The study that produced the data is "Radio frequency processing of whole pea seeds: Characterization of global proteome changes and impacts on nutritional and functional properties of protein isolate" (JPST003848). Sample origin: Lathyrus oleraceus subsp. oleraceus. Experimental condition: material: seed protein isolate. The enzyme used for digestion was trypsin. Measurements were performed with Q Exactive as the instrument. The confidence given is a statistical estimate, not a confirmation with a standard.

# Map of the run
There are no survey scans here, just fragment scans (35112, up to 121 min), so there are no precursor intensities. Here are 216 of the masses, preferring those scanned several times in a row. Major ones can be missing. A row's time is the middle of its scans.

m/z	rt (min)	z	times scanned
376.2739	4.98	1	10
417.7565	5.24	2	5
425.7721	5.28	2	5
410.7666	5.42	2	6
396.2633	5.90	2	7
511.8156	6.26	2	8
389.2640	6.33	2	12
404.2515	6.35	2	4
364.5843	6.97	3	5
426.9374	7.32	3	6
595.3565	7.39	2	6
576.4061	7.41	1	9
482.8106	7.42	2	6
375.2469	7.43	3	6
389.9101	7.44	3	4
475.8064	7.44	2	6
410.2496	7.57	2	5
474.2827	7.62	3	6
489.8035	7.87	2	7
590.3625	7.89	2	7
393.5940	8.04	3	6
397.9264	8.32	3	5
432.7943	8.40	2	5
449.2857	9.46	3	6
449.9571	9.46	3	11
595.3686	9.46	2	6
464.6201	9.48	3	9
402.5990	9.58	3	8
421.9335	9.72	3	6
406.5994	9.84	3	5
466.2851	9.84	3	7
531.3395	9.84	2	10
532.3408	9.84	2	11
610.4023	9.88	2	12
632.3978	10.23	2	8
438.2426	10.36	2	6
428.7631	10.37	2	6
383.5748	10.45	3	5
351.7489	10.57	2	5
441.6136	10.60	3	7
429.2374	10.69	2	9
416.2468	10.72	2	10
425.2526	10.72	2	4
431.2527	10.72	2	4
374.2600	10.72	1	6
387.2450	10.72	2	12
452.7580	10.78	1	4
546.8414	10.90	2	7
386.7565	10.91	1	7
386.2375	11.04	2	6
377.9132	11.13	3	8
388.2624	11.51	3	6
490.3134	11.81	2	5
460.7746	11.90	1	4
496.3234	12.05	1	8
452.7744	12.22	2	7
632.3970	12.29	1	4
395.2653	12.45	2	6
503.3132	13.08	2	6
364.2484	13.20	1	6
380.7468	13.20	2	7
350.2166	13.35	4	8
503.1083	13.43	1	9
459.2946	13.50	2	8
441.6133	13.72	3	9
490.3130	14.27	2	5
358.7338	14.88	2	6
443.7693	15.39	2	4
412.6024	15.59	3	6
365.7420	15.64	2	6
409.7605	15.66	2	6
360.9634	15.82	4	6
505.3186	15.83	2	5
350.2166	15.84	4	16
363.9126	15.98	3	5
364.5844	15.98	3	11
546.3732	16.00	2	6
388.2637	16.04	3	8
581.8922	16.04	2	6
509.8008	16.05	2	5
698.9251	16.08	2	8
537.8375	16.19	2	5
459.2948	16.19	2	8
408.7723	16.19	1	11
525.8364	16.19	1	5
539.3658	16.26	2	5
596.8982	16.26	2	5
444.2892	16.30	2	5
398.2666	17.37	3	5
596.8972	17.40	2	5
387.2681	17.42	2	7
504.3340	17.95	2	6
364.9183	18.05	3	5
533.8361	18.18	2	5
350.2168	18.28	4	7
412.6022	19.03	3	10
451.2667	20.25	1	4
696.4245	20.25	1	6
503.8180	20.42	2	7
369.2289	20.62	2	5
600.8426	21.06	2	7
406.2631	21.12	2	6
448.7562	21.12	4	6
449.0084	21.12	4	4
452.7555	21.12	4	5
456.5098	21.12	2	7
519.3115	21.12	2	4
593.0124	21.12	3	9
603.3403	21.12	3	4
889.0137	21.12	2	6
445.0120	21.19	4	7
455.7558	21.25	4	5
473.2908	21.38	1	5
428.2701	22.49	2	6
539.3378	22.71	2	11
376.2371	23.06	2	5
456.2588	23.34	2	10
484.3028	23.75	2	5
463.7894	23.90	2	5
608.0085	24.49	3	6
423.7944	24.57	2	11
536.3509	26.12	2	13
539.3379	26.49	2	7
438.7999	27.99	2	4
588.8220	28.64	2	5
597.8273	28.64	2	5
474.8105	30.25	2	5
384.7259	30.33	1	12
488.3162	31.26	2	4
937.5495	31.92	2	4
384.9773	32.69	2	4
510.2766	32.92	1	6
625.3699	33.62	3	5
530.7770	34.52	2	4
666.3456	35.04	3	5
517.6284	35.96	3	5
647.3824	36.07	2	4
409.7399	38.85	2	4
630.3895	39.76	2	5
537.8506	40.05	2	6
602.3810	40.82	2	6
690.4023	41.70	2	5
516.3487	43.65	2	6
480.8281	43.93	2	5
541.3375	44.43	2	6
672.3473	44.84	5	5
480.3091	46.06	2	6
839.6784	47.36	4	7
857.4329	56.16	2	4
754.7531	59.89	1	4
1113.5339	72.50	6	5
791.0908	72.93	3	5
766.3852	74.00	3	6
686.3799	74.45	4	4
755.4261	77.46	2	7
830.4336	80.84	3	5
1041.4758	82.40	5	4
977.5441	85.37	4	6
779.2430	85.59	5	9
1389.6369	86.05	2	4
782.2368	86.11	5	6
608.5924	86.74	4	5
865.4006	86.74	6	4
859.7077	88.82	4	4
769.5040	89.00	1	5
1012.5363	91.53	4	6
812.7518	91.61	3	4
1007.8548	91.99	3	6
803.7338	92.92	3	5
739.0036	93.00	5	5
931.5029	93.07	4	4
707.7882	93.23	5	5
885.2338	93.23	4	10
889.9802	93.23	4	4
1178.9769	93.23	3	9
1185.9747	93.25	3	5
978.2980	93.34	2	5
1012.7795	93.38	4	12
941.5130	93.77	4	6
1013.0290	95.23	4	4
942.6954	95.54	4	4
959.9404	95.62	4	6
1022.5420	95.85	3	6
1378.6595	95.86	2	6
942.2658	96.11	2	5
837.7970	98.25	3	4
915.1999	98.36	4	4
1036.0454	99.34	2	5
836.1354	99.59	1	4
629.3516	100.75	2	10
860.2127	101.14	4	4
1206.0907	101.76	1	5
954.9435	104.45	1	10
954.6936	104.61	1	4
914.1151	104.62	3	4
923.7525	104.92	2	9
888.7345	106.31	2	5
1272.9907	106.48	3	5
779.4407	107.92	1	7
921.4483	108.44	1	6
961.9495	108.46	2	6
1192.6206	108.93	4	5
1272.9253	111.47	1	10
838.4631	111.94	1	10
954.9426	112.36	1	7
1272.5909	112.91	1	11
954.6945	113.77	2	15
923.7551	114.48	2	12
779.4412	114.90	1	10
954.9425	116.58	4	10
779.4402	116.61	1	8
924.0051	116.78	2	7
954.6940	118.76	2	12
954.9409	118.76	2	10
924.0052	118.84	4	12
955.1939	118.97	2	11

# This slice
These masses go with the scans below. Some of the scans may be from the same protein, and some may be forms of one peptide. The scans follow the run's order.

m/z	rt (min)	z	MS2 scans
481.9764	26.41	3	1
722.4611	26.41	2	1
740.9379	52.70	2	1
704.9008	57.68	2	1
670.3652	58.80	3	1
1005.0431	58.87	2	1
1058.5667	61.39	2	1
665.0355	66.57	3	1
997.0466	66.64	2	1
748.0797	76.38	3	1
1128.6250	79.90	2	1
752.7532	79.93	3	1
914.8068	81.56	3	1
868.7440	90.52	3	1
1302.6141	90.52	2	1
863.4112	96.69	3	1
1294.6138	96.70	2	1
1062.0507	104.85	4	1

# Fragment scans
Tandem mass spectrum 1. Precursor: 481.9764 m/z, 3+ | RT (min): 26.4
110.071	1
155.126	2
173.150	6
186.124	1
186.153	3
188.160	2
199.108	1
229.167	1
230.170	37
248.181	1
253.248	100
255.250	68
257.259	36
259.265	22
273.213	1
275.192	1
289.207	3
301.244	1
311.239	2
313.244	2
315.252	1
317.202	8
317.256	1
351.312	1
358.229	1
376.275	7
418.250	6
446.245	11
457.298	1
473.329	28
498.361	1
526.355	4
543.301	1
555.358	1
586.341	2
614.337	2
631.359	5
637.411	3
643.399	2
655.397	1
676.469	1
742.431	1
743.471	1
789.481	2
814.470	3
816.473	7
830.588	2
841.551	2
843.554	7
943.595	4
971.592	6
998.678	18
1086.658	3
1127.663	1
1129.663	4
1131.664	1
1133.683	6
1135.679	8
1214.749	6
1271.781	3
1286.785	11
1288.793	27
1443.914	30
Peptide call: [+229.1629]-SEPAK[+229.1629]PK[+229.1629]
Assignment confidence: firm
Lower-ranked matches: -
Identified fragments:
m/z 230.170: intact tag
m/z 289.207: a1
m/z 317.202: b1
m/z 376.275: y1
m/z 418.250: a2
m/z 446.245: b2
m/z 473.329: y2
m/z 543.301: b3
m/z 555.358: y6-H2O²⁺
m/z 586.341: a4
m/z 614.337: b4
m/z 830.588: y3
m/z 943.595: a5
m/z 971.592: b5
m/z 998.678: y5
m/z 1443.914: precursor

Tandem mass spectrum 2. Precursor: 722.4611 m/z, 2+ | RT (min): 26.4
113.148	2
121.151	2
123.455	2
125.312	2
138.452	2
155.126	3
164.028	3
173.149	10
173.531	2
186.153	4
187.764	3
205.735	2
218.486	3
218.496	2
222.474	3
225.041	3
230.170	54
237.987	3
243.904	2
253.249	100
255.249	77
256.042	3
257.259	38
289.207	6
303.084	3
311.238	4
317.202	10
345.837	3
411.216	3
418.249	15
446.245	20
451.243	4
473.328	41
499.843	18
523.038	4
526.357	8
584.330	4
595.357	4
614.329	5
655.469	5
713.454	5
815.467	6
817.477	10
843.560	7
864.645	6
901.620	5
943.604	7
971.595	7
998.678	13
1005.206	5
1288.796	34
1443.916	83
Same neutral mass as scan 1, at another charge and at about the same time. Shared peaks include that scan's b1, b2, b4, b5, y2 and y5.
Peptide call: [+229.1629]-SEPAK[+229.1629]PK[+229.1629]
Assignment confidence: firm
Lower-ranked matches: -
Identified fragments:
m/z 230.170: intact tag
m/z 289.207: a1
m/z 317.202: b1
m/z 418.249: a2
m/z 446.245: b2
m/z 473.328: y2
m/z 499.843: y5²⁺
m/z 526.357: int(PAK[+229.1629])
m/z 614.329: b4
m/z 713.454: precursor-H2O²⁺
m/z 901.620: y4
m/z 943.604: a5
m/z 971.595: b5
m/z 998.678: y5
m/z 1443.916: precursor

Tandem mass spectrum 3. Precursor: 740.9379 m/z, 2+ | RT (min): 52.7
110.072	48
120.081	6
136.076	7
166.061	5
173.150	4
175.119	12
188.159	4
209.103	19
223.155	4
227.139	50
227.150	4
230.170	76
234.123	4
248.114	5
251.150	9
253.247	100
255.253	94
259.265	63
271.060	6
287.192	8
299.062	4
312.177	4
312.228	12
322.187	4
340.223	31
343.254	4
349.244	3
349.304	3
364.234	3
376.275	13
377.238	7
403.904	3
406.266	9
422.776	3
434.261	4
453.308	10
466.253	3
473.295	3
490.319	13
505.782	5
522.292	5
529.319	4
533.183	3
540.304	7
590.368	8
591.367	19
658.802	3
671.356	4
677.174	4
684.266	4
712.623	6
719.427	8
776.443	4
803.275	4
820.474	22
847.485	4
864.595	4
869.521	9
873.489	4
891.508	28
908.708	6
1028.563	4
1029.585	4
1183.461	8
Peptide call: [+42.0106]-ALILHATQTNK[+229.1629]
Assignment confidence: firm
Lower-ranked matches: -
Identified fragments:
m/z 110.072: imm H
m/z 227.139: b2
m/z 230.170: intact tag
m/z 312.228: a3
m/z 322.187: int(LHA)
m/z 340.223: b3
m/z 364.234: int(ILH)
m/z 376.275: y1
m/z 453.308: b4
m/z 473.295: y2-NH3
m/z 490.319: y2
m/z 505.782: y7-H2O²⁺
m/z 590.368: b5
m/z 591.367: y3
m/z 719.427: y4
m/z 820.474: y5
m/z 873.489: b8-NH3
m/z 891.508: y6
m/z 1028.563: y7

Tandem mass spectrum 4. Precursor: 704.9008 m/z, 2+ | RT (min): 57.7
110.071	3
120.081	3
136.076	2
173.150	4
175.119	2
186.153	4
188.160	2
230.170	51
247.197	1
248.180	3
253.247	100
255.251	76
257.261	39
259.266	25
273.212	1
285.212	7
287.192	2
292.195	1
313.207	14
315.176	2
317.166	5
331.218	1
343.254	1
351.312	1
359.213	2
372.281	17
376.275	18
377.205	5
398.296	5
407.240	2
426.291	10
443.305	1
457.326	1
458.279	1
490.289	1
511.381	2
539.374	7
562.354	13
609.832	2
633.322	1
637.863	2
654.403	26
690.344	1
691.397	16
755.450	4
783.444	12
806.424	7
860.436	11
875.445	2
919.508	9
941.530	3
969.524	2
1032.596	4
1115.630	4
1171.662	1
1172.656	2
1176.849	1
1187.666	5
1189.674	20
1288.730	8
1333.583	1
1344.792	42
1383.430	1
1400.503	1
Peptide call: [+229.1629]-M[+15.9949]ILDEWK[+229.1629]
Assignment confidence: good
Lower-ranked matches: -
Identified fragments:
m/z 230.170: intact tag
m/z 376.275: y1
m/z 377.205: b1
m/z 426.291: b2-CH4SO
m/z 490.289: b2
m/z 539.374: b3-CH4SO
m/z 562.354: y2
m/z 654.403: b4-CH4SO
m/z 691.397: y3
m/z 783.444: b5-CH4SO
m/z 806.424: y4
m/z 919.508: y5
m/z 969.524: b6-CH4SO
m/z 1032.596: y6

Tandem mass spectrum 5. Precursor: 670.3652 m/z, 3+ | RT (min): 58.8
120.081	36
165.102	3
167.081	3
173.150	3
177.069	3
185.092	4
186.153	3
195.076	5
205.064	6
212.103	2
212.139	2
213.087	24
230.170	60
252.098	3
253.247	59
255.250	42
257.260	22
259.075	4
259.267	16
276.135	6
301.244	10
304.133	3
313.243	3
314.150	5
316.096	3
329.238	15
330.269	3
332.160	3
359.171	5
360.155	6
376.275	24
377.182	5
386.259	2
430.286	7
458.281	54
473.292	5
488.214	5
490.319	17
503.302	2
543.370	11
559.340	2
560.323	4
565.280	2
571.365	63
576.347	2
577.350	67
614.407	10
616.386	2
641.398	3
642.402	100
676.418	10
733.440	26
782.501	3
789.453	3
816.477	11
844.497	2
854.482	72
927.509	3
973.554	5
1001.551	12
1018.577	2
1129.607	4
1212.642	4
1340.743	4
Peptide call: [+229.1629]-VELAPDFQM[+15.9949]GVSNK[+229.1629]
Assignment confidence: firm
Lower-ranked matches: -
Identified fragments:
m/z 120.081: imm F
m/z 177.069: int(M[+15.9949]G-CO)
m/z 185.092: int(PD-CO)
m/z 205.064: int(M[+15.9949]G)
m/z 213.087: int(PD)
m/z 230.170: intact tag
m/z 276.135: int(FQ)
m/z 301.244: a1
m/z 304.133: int(M[+15.9949]GV)
m/z 329.238: b1
m/z 360.155: int(PDF)
m/z 376.275: y1
m/z 430.286: a2
m/z 458.281: b2
m/z 473.292: y2-NH3
m/z 488.214: int(PDFQ)
m/z 490.319: y2
m/z 543.370: a3
m/z 559.340: y3-H2O
m/z 560.323: y3-NH3
m/z 571.365: b3
m/z 577.350: y3
m/z 614.407: a4
m/z 642.402: b4
m/z 676.418: y4
m/z 733.440: y5
m/z 816.477: y6-CH4SO
m/z 854.482: b6
m/z 973.554: a7
m/z 1001.551: b7
m/z 1129.607: b8
m/z 1212.642: b9-CH4SO

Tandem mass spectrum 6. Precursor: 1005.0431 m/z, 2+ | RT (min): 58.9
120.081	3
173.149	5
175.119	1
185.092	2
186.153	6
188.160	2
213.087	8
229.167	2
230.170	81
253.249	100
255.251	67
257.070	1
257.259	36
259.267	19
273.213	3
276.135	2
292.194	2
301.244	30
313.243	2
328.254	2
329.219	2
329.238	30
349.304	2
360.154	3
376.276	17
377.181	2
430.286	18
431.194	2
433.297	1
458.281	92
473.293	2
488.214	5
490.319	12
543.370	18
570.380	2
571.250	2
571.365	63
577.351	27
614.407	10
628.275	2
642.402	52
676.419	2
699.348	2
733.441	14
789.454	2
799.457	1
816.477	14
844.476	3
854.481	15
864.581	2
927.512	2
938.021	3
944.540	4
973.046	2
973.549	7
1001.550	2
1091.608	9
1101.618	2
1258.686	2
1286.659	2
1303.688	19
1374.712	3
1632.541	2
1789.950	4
The same neutral mass as scan 5, at another charge and at about the same time. Shared peaks include that scan's b4, b6, b7, y1, y2, y3, y4 and y5.
Peptide call: [+229.1629]-VELAPDFQM[+15.9949]GVSNK[+229.1629]
Assignment confidence: firm
Lower-ranked matches: -
Identified fragments:
m/z 120.081: imm F
m/z 185.092: int(PD-CO)
m/z 213.087: int(PD)
m/z 230.170: intact tag
m/z 276.135: int(FQ)
m/z 301.244: a1
m/z 329.238: b1
m/z 360.154: int(PDF)
m/z 376.276: y1
m/z 430.286: a2
m/z 431.194: int(APDF)
m/z 458.281: b2
m/z 473.293: y2-NH3
m/z 488.214: int(PDFQ)
m/z 490.319: y2
m/z 543.370: a3
m/z 571.365: b3
m/z 577.351: y3
m/z 614.407: a4
m/z 642.402: b4
m/z 676.419: y4
m/z 733.441: y5
m/z 816.477: y6-CH4SO
m/z 854.481: b6
m/z 944.540: y7-CH4SO
m/z 973.046: precursor-CH4SO²⁺
m/z 973.549: a7
m/z 1001.550: b7
m/z 1091.608: y8-CH4SO
m/z 1303.688: y10-CH4SO
m/z 1374.712: y11-CH4SO

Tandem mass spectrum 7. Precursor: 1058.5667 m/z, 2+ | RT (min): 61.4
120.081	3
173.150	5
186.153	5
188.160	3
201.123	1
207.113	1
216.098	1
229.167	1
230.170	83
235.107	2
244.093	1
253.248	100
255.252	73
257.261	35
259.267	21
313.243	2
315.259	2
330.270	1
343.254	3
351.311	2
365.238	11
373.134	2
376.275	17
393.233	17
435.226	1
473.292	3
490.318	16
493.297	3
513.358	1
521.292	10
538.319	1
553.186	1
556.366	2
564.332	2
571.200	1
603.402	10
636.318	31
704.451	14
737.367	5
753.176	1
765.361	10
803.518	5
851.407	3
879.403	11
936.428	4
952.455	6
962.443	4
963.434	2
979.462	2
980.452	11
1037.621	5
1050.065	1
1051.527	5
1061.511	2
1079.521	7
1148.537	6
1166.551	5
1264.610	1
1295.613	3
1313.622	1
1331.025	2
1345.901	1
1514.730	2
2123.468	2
Peptide call: [+229.1629]-YQDENTVSFVTLNK[+229.1629]
Assignment confidence: firm
Lower-ranked matches: -
Identified fragments:
m/z 120.081: imm F
m/z 230.170: intact tag
m/z 365.238: a1
m/z 373.134: int(QDE)
m/z 376.275: y1
m/z 393.233: b1
m/z 435.226: int(TVSF)
m/z 473.292: y2-NH3
m/z 490.318: y2
m/z 493.297: a2
m/z 521.292: b2
m/z 603.402: y3
m/z 636.318: b3
m/z 704.451: y4
m/z 737.367: a4
m/z 765.361: b4
m/z 803.518: y5
m/z 851.407: a5
m/z 879.403: b5
m/z 952.455: a6
m/z 962.443: b6-H2O
m/z 963.434: b6-NH3
m/z 980.452: b6
m/z 1037.621: y7
m/z 1050.065: precursor-NH3²⁺
m/z 1051.527: a7
m/z 1061.511: b7-H2O
m/z 1079.521: b7
m/z 1148.537: b8-H2O
m/z 1166.551: b8
m/z 1295.613: b9-H2O
m/z 1313.622: b9

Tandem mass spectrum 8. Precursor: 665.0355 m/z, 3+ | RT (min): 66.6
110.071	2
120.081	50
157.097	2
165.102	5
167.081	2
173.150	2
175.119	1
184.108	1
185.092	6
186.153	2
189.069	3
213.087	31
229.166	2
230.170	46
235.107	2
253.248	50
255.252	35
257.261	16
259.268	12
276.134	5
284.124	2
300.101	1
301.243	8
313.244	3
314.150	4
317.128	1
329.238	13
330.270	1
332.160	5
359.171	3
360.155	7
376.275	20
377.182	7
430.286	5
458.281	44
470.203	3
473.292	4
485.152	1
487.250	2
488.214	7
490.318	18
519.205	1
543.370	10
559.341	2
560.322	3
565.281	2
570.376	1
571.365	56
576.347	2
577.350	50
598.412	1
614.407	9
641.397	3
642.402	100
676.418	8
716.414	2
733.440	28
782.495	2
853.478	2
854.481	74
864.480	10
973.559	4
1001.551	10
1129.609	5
Compared with scan 6, the neutral mass is about 15.99 Da lighter. Recurring here: that scan's b4, b6, b7, y1, y2, y3, y4 and y5.
Peptide call: [+229.1629]-VELAPDFQMGVSNK[+229.1629]
Assignment confidence: firm
Lower-ranked matches: -
Identified fragments:
m/z 120.081: imm F
m/z 157.097: int(GV)
m/z 185.092: int(PD-CO)
m/z 189.069: int(MG)
m/z 213.087: int(PD)
m/z 230.170: intact tag
m/z 276.134: int(FQ)
m/z 284.124: int(APD)
m/z 301.243: a1
m/z 317.128: int(QMG)
m/z 329.238: b1
m/z 360.155: int(PDF)
m/z 376.275: y1
m/z 430.286: a2
m/z 458.281: b2
m/z 473.292: y2-NH3
m/z 488.214: int(PDFQ)
m/z 490.318: y2
m/z 543.370: a3
m/z 559.341: y3-H2O
m/z 560.322: y3-NH3
m/z 571.365: b3
m/z 577.350: y3
m/z 614.407: a4
m/z 642.402: b4
m/z 676.418: y4
m/z 716.414: y5-NH3
m/z 733.440: y5
m/z 854.481: b6
m/z 864.480: y6
m/z 973.559: a7
m/z 1001.551: b7
m/z 1129.609: b8

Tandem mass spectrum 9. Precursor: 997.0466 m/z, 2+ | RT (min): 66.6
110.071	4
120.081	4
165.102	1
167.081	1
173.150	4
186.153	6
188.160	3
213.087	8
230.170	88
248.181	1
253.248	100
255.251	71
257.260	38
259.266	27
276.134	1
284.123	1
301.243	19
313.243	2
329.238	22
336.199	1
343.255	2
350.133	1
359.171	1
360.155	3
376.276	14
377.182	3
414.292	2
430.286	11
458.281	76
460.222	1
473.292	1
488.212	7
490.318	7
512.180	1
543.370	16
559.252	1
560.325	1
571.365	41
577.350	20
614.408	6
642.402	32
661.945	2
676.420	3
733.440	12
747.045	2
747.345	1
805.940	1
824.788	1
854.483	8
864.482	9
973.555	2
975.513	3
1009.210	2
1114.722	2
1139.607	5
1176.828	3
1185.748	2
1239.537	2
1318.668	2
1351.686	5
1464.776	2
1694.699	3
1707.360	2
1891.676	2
Same neutral mass as scan 8, in a different charge state and at about the same time. Recurring here: that scan's b4, b6, y1, y2, y3, y4, y5 and y6.
Peptide call: [+229.1629]-VELAPDFQMGVSNK[+229.1629]
Assignment confidence: firm
Lower-ranked matches: -
Identified fragments:
m/z 120.081: imm F
m/z 213.087: int(PD)
m/z 230.170: intact tag
m/z 276.134: int(FQ)
m/z 284.123: int(APD)
m/z 301.243: a1
m/z 329.238: b1
m/z 360.155: int(PDF)
m/z 376.276: y1
m/z 430.286: a2
m/z 458.281: b2
m/z 473.292: y2-NH3
m/z 488.212: int(PDFQ)
m/z 490.318: y2
m/z 543.370: a3
m/z 560.325: y3-NH3
m/z 571.365: b3
m/z 577.350: y3
m/z 614.408: a4
m/z 642.402: b4
m/z 676.420: y4
m/z 733.440: y5
m/z 854.483: b6
m/z 864.482: y6
m/z 975.513: y7-NH3
m/z 1139.607: y8
m/z 1351.686: y10

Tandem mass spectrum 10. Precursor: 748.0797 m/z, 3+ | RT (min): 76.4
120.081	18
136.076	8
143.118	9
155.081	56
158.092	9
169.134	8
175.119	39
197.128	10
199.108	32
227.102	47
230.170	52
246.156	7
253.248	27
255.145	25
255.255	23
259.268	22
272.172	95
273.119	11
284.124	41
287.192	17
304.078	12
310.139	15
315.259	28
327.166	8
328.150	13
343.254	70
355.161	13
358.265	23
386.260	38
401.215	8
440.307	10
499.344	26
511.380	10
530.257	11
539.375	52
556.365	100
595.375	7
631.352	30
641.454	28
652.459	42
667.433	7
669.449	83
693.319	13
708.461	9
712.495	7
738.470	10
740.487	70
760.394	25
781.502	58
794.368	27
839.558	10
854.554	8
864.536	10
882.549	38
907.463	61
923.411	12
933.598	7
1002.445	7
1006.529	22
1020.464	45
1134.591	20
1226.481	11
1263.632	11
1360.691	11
Peptide call: [+229.1629]-IPVLETPEGAVFESNAIAR
Assignment confidence: firm
Lower-ranked matches: -
Identified fragments:
m/z 120.081: imm F
m/z 158.092: y1-NH3
m/z 175.119: y1
m/z 230.170: intact tag
m/z 246.156: y2
m/z 273.119: int(SNA)
m/z 284.124: int(PEG)
m/z 310.139: int(ETP-H2O)
m/z 315.259: a1
m/z 328.150: int(ETP)
m/z 343.254: b1
m/z 355.161: int(PEGA)
m/z 440.307: b2
m/z 511.380: a3
m/z 539.375: b3
m/z 631.352: y6
m/z 652.459: b4
m/z 760.394: y7
m/z 781.502: b5
m/z 854.554: a6
m/z 864.536: b6-H2O
m/z 882.549: b6
m/z 907.463: y8
m/z 1006.529: y9
m/z 1134.591: y11
m/z 1263.632: y12
m/z 1360.691: y13

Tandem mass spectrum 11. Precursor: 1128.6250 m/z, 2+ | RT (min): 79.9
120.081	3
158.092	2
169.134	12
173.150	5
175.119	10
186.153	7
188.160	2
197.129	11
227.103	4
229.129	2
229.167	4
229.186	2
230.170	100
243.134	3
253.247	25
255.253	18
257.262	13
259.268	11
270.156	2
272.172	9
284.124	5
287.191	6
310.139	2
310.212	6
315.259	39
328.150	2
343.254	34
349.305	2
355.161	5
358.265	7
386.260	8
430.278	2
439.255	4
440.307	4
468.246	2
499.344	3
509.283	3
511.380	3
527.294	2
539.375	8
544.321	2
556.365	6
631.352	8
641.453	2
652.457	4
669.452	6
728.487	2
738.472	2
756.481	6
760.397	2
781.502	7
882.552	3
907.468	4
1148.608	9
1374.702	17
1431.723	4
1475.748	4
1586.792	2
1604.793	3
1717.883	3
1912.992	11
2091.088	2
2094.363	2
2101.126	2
Peptide call: not identified

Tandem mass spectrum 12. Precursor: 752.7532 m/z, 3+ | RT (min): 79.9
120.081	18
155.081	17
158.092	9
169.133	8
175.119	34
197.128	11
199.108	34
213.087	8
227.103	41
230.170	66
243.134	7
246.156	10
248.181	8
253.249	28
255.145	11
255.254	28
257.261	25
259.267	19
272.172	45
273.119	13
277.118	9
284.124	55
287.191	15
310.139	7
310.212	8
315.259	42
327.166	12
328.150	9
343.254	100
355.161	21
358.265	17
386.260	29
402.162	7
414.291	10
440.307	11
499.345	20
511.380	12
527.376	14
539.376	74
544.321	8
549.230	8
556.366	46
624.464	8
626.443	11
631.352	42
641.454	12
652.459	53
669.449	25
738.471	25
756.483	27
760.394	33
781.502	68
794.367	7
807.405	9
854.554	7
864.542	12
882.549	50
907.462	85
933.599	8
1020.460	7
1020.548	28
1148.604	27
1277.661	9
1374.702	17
Peptide call: no peptide assigned

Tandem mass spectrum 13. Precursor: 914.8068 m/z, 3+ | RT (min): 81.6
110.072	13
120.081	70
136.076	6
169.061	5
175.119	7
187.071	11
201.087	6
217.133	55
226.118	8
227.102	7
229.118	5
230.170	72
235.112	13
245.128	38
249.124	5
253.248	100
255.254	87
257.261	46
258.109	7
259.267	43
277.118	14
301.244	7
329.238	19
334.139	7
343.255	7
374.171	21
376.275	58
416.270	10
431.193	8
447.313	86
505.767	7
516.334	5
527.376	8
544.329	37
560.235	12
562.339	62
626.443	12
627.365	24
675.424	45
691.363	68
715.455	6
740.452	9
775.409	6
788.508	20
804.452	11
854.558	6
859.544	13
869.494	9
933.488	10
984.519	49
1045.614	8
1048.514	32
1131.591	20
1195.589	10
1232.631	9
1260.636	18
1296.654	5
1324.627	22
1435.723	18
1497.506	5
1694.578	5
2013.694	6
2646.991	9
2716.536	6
Peptide call: [+229.1629]-VSQM[+15.9949]IEDFEPFEGEALLDAK[+229.1629]
Assignment confidence: firm
Lower-ranked matches: -
Identified fragments:
m/z 120.081: imm F
m/z 169.061: int(EG-H2O)
m/z 187.071: int(EG)
m/z 201.087: int(EA)
m/z 217.133: int(PF-CO)
m/z 227.102: int(EP)
m/z 229.118: int(LD)
m/z 230.170: intact tag
m/z 245.128: int(PF)
m/z 249.124: int(FE-CO)
m/z 258.109: int(GEA)
m/z 277.118: int(FE)
m/z 301.244: a1
m/z 329.238: b1
m/z 334.139: int(FEG)
m/z 374.171: int(FEP)
m/z 376.275: y1
m/z 416.270: b2
m/z 431.193: int(PFEG)
m/z 447.313: y2
m/z 516.334: a3
m/z 544.329: b3
m/z 560.235: int(PFEGE)
m/z 562.339: y3
m/z 627.365: b4-CH4SO
m/z 675.424: y4
m/z 691.363: b4
m/z 740.452: b5-CH4SO
m/z 788.508: y5
m/z 804.452: b5
m/z 859.544: y6
m/z 869.494: b6-CH4SO
m/z 933.488: b6
m/z 984.519: b7-CH4SO
m/z 1045.614: y8
m/z 1048.514: b7
m/z 1131.591: b8-CH4SO
m/z 1195.589: b8
m/z 1260.636: b9-CH4SO
m/z 1324.627: b9

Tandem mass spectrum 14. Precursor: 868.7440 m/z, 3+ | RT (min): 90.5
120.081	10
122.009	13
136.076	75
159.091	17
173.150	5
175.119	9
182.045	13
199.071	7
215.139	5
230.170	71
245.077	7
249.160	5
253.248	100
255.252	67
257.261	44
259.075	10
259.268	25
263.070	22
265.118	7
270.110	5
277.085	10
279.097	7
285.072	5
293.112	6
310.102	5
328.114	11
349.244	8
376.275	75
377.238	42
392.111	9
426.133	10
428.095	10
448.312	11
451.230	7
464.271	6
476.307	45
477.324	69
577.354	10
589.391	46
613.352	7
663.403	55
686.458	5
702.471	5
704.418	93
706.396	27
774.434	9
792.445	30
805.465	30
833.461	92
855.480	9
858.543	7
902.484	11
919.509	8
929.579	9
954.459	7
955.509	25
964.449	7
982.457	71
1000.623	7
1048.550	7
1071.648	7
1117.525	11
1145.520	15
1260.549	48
Peptide call: [+229.1629]-FVIDEC[+45.9877]YDM[+15.9949]ELYEWTK[+229.1629]
Assignment confidence: good
Lower-ranked matches: -
Identified fragments:
m/z 120.081: imm F
m/z 136.076: imm Y
m/z 159.091: imm W
m/z 230.170: intact tag
m/z 245.077: int(DE)
m/z 259.075: int(M[+15.9949]E-H2O)
m/z 263.070: int(DM[+15.9949])
m/z 265.118: int(YE-CO)
m/z 277.085: int(M[+15.9949]E)
m/z 279.097: int(YD)
m/z 293.112: int(YE)
m/z 349.244: a1
m/z 376.275: y1
m/z 377.238: b1
m/z 392.111: int(DM[+15.9949]E)
m/z 426.133: int(YDM[+15.9949])
m/z 428.095: int(C[+45.9877]YD)
m/z 448.312: a2
m/z 476.307: b2
m/z 477.324: y2
m/z 589.391: b3
m/z 663.403: y3
m/z 704.418: b4
m/z 774.434: y4-H2O
m/z 792.445: y4
m/z 833.461: b5
m/z 954.459: a6
m/z 955.509: y5
m/z 964.449: b6-H2O
m/z 982.457: b6
m/z 1117.525: a7
m/z 1145.520: b7
m/z 1260.549: b8
Likely co-fragmented peptide: [+229.1629]-SFIEVNEEGTEAAAATAATILLR, charge 3, m/z 869.47; its peaks: y1 175.119, b2 464.271, b3 577.354, y6 686.458, b4 706.396, b5 805.465, y8 858.543, b6 919.509, y9 929.579, b7 1048.550, y11 1071.648

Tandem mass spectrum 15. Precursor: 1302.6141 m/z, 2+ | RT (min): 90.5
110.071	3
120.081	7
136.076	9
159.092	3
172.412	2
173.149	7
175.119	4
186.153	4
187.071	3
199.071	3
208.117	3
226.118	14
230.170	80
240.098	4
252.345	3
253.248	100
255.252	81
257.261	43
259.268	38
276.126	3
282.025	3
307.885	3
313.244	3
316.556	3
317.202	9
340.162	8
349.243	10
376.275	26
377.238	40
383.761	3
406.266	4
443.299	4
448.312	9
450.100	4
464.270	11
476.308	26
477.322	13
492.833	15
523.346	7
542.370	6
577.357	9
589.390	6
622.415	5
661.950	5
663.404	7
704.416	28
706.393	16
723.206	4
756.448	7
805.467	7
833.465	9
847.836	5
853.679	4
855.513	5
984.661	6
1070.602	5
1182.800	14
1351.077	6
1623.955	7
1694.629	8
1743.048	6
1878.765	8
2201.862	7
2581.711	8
The same neutral mass as scan 14, in a different charge state and at about the same time. The peaks in common include scan 14's b1, b2, b3, b4, b5, y1, y2 and y3.
Peptide call: [+229.1629]-FVIDEC[+45.9877]YDM[+15.9949]ELYEWTK[+229.1629]
Assignment confidence: good
Lower-ranked matches: -
Identified fragments:
m/z 120.081: imm F
m/z 136.076: imm Y
m/z 159.092: imm W
m/z 230.170: intact tag
m/z 349.243: a1
m/z 376.275: y1
m/z 377.238: b1
m/z 448.312: a2
m/z 476.308: b2
m/z 477.322: y2
m/z 589.390: b3
m/z 663.404: y3
m/z 704.416: b4
m/z 805.467: a5
m/z 833.465: b5

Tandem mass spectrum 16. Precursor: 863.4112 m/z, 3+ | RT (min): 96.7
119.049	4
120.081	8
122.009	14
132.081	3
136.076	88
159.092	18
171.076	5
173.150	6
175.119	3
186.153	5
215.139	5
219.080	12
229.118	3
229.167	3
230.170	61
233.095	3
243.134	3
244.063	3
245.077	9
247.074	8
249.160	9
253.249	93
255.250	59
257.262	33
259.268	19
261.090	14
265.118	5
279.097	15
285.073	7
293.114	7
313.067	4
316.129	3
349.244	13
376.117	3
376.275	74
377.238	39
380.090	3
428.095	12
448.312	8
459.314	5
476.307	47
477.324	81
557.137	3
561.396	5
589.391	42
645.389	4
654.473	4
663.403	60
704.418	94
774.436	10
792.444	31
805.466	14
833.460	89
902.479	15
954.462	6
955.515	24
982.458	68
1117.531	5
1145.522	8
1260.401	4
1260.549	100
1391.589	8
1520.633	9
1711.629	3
Relative to scan 14, the neutral mass is about 16.00 Da lighter. Recurring here: scan 14's b6, b7, b8, y1, y2, y3, y4 and y5.
Peptide call: [+229.1629]-FVIDEC[+45.9877]YDMELYEWTK[+229.1629]
Assignment confidence: good
Lower-ranked matches: -
Identified fragments:
m/z 120.081: imm F
m/z 136.076: imm Y
m/z 159.092: imm W
m/z 215.139: int(EL-CO)
m/z 219.080: int(DM-CO)
m/z 229.118: int(ID)
m/z 230.170: intact tag
m/z 233.095: int(ME-CO)
m/z 243.134: int(EL)
m/z 245.077: int(DE)
m/z 247.074: int(DM)
m/z 261.090: int(ME)
m/z 265.118: int(YE-CO)
m/z 279.097: int(YD)
m/z 285.073: int(C[+45.9877]Y-CO)
m/z 293.114: int(YE)
m/z 313.067: int(C[+45.9877]Y)
m/z 316.129: int(EW)
m/z 349.244: a1
m/z 376.117: int(DME)
m/z 376.275: y1
m/z 377.238: b1
m/z 428.095: int(C[+45.9877]YD)
m/z 448.312: a2
m/z 459.314: y2-H2O
m/z 476.307: b2
m/z 477.324: y2
m/z 557.137: int(DEC[+45.9877]Y)
m/z 561.396: a3
m/z 589.391: b3
m/z 645.389: y3-H2O
m/z 663.403: y3
m/z 704.418: b4
m/z 774.436: y4-H2O
m/z 792.444: y4
m/z 805.466: a5
m/z 833.460: b5
m/z 954.462: a6
m/z 955.515: y5
m/z 982.458: b6
m/z 1117.531: a7
m/z 1145.522: b7
m/z 1260.549: b8
m/z 1391.589: b9
m/z 1520.633: b10

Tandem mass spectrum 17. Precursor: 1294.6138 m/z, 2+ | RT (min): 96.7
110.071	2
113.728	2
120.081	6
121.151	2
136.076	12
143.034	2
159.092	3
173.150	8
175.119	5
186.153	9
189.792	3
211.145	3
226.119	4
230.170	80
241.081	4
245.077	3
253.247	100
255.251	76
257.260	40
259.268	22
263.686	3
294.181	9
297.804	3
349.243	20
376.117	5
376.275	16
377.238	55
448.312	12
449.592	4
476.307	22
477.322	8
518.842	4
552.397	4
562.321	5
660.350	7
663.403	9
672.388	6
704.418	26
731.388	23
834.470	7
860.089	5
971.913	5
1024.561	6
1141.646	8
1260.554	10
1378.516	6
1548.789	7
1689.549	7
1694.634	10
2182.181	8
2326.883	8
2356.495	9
The same neutral mass as scan 16, at another charge and at about the same time. Shared peaks include scan 16's b1, b2, b4, b8, y1, y2 and y3.
Peptide call: [+229.1629]-FVIDEC[+45.9877]YDMELYEWTK[+229.1629]
Assignment confidence: good
Lower-ranked matches: -
Identified fragments:
m/z 120.081: imm F
m/z 136.076: imm Y
m/z 159.092: imm W
m/z 230.170: intact tag
m/z 349.243: a1
m/z 376.117: int(DME)
m/z 376.275: y1
m/z 377.238: b1
m/z 448.312: a2
m/z 476.307: b2
m/z 477.322: y2
m/z 663.403: y3
m/z 704.418: b4
m/z 1260.554: b8

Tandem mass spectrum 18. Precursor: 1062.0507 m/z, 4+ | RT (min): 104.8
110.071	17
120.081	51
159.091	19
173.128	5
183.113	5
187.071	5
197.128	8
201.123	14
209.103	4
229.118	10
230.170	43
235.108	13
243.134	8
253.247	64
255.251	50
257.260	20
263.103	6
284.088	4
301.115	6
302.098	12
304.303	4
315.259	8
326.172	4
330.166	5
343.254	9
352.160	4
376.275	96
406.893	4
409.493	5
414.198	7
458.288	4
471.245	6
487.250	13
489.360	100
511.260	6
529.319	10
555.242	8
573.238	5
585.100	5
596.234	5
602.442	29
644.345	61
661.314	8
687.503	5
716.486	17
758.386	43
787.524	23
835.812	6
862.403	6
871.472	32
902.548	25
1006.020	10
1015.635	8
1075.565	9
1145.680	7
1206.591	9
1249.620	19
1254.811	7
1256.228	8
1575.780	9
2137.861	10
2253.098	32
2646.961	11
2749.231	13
Peptide call: [+229.1629]-LGEN[+0.9840]NLFGSSPIDQAHVDQWIDFSSLEIDANLLK[+229.1629]
Assignment confidence: good
Lower-ranked matches: -
Identified fragments:
m/z 110.071: imm H
m/z 120.081: imm F
m/z 159.091: imm W
m/z 173.128: int(SL-CO)
m/z 183.113: int(SL-H2O)
m/z 187.071: int(GE)
m/z 201.123: int(SL)
m/z 209.103: int(AH)
m/z 229.118: int(ID)
m/z 230.170: intact tag
m/z 235.108: int(FS)
m/z 243.134: int(LE)
m/z 263.103: int(DF)
m/z 284.088: int(GEN[+0.9840]-H2O)
m/z 301.115: int(DAN)
m/z 302.098: int(GEN[+0.9840])
m/z 315.259: a1
m/z 326.172: int(PID)
m/z 330.166: int(SLE)
m/z 343.254: b1
m/z 352.160: int(HVD)
m/z 376.275: y1
m/z 414.198: int(IDAN)
m/z 471.245: int(LEID)
m/z 489.360: y2
m/z 529.319: b3
m/z 602.442: y3
m/z 644.345: b4
m/z 716.486: y4
m/z 758.386: b5
m/z 787.524: y5
m/z 871.472: b6
m/z 902.548: y6
m/z 1015.635: y7
m/z 1075.565: b8
m/z 1249.620: b10
m/z 2253.098: b19

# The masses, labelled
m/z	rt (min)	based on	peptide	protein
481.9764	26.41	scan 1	[+229.1629]-SEPAK[+229.1629]PK[+229.1629]	Elongation factor 1-gamma (A0A9D5BRZ7)
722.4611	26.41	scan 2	[+229.1629]-SEPAK[+229.1629]PK[+229.1629]	Elongation factor 1-gamma (A0A9D5BRZ7)
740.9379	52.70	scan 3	[+42.0106]-ALILHATQTNK[+229.1629]	Elongation factor 1-gamma (A0A9D5BRZ7)
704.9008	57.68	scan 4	[+229.1629]-M[+15.9949]ILDEWK[+229.1629]	Elongation factor 1-gamma (A0A9D5BRZ7)
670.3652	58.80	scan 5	[+229.1629]-VELAPDFQM[+15.9949]GVSNK[+229.1629]	Elongation factor 1-gamma (A0A9D5BRZ7)
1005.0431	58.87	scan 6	[+229.1629]-VELAPDFQM[+15.9949]GVSNK[+229.1629]	Elongation factor 1-gamma (A0A9D5BRZ7)
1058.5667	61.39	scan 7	[+229.1629]-YQDENTVSFVTLNK[+229.1629]	Elongation factor 1-gamma (A0A9D5BRZ7)
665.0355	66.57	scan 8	[+229.1629]-VELAPDFQMGVSNK[+229.1629]	Elongation factor 1-gamma (A0A9D5BRZ7)
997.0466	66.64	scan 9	[+229.1629]-VELAPDFQMGVSNK[+229.1629]	Elongation factor 1-gamma (A0A9D5BRZ7)
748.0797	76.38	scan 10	[+229.1629]-IPVLETPEGAVFESNAIAR	Elongation factor 1-gamma (A0A9D5BRZ7)
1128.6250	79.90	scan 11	unknown	-
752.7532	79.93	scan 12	unknown	-
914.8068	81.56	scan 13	[+229.1629]-VSQM[+15.9949]IEDFEPFEGEALLDAK[+229.1629]	Elongation factor 1-gamma (A0A9D5BRZ7)
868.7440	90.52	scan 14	[+229.1629]-FVIDEC[+45.9877]YDM[+15.9949]ELYEWTK[+229.1629]	Elongation factor 1-gamma (A0A9D5BRZ7)
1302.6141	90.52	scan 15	[+229.1629]-FVIDEC[+45.9877]YDM[+15.9949]ELYEWTK[+229.1629]	Elongation factor 1-gamma (A0A9D5BRZ7)
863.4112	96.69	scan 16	[+229.1629]-FVIDEC[+45.9877]YDMELYEWTK[+229.1629]	Elongation factor 1-gamma (A0A9D5BRZ7)
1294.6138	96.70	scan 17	[+229.1629]-FVIDEC[+45.9877]YDMELYEWTK[+229.1629]	Elongation factor 1-gamma (A0A9D5BRZ7)
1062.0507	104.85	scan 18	[+229.1629]-LGEN[+0.9840]NLFGSSPIDQAHVDQWIDFSSLEIDANLLK[+229.1629]	Elongation factor 1-gamma (A0A9D5BRZ7)

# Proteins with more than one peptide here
- Scans 1, 2, 3, 4, 5, 6, 7, 8, 9, 10, 13, 14, 15, 16, 17 and 18: 9 peptides of Elongation factor 1-gamma (KIW84_015908, A0A9D5BRZ7). These scans cover residues 2-12, 28-41, 54-72, 77-110, 237-243, 268-274, 310-323, 367-382 and 394-413 of its 416 residues.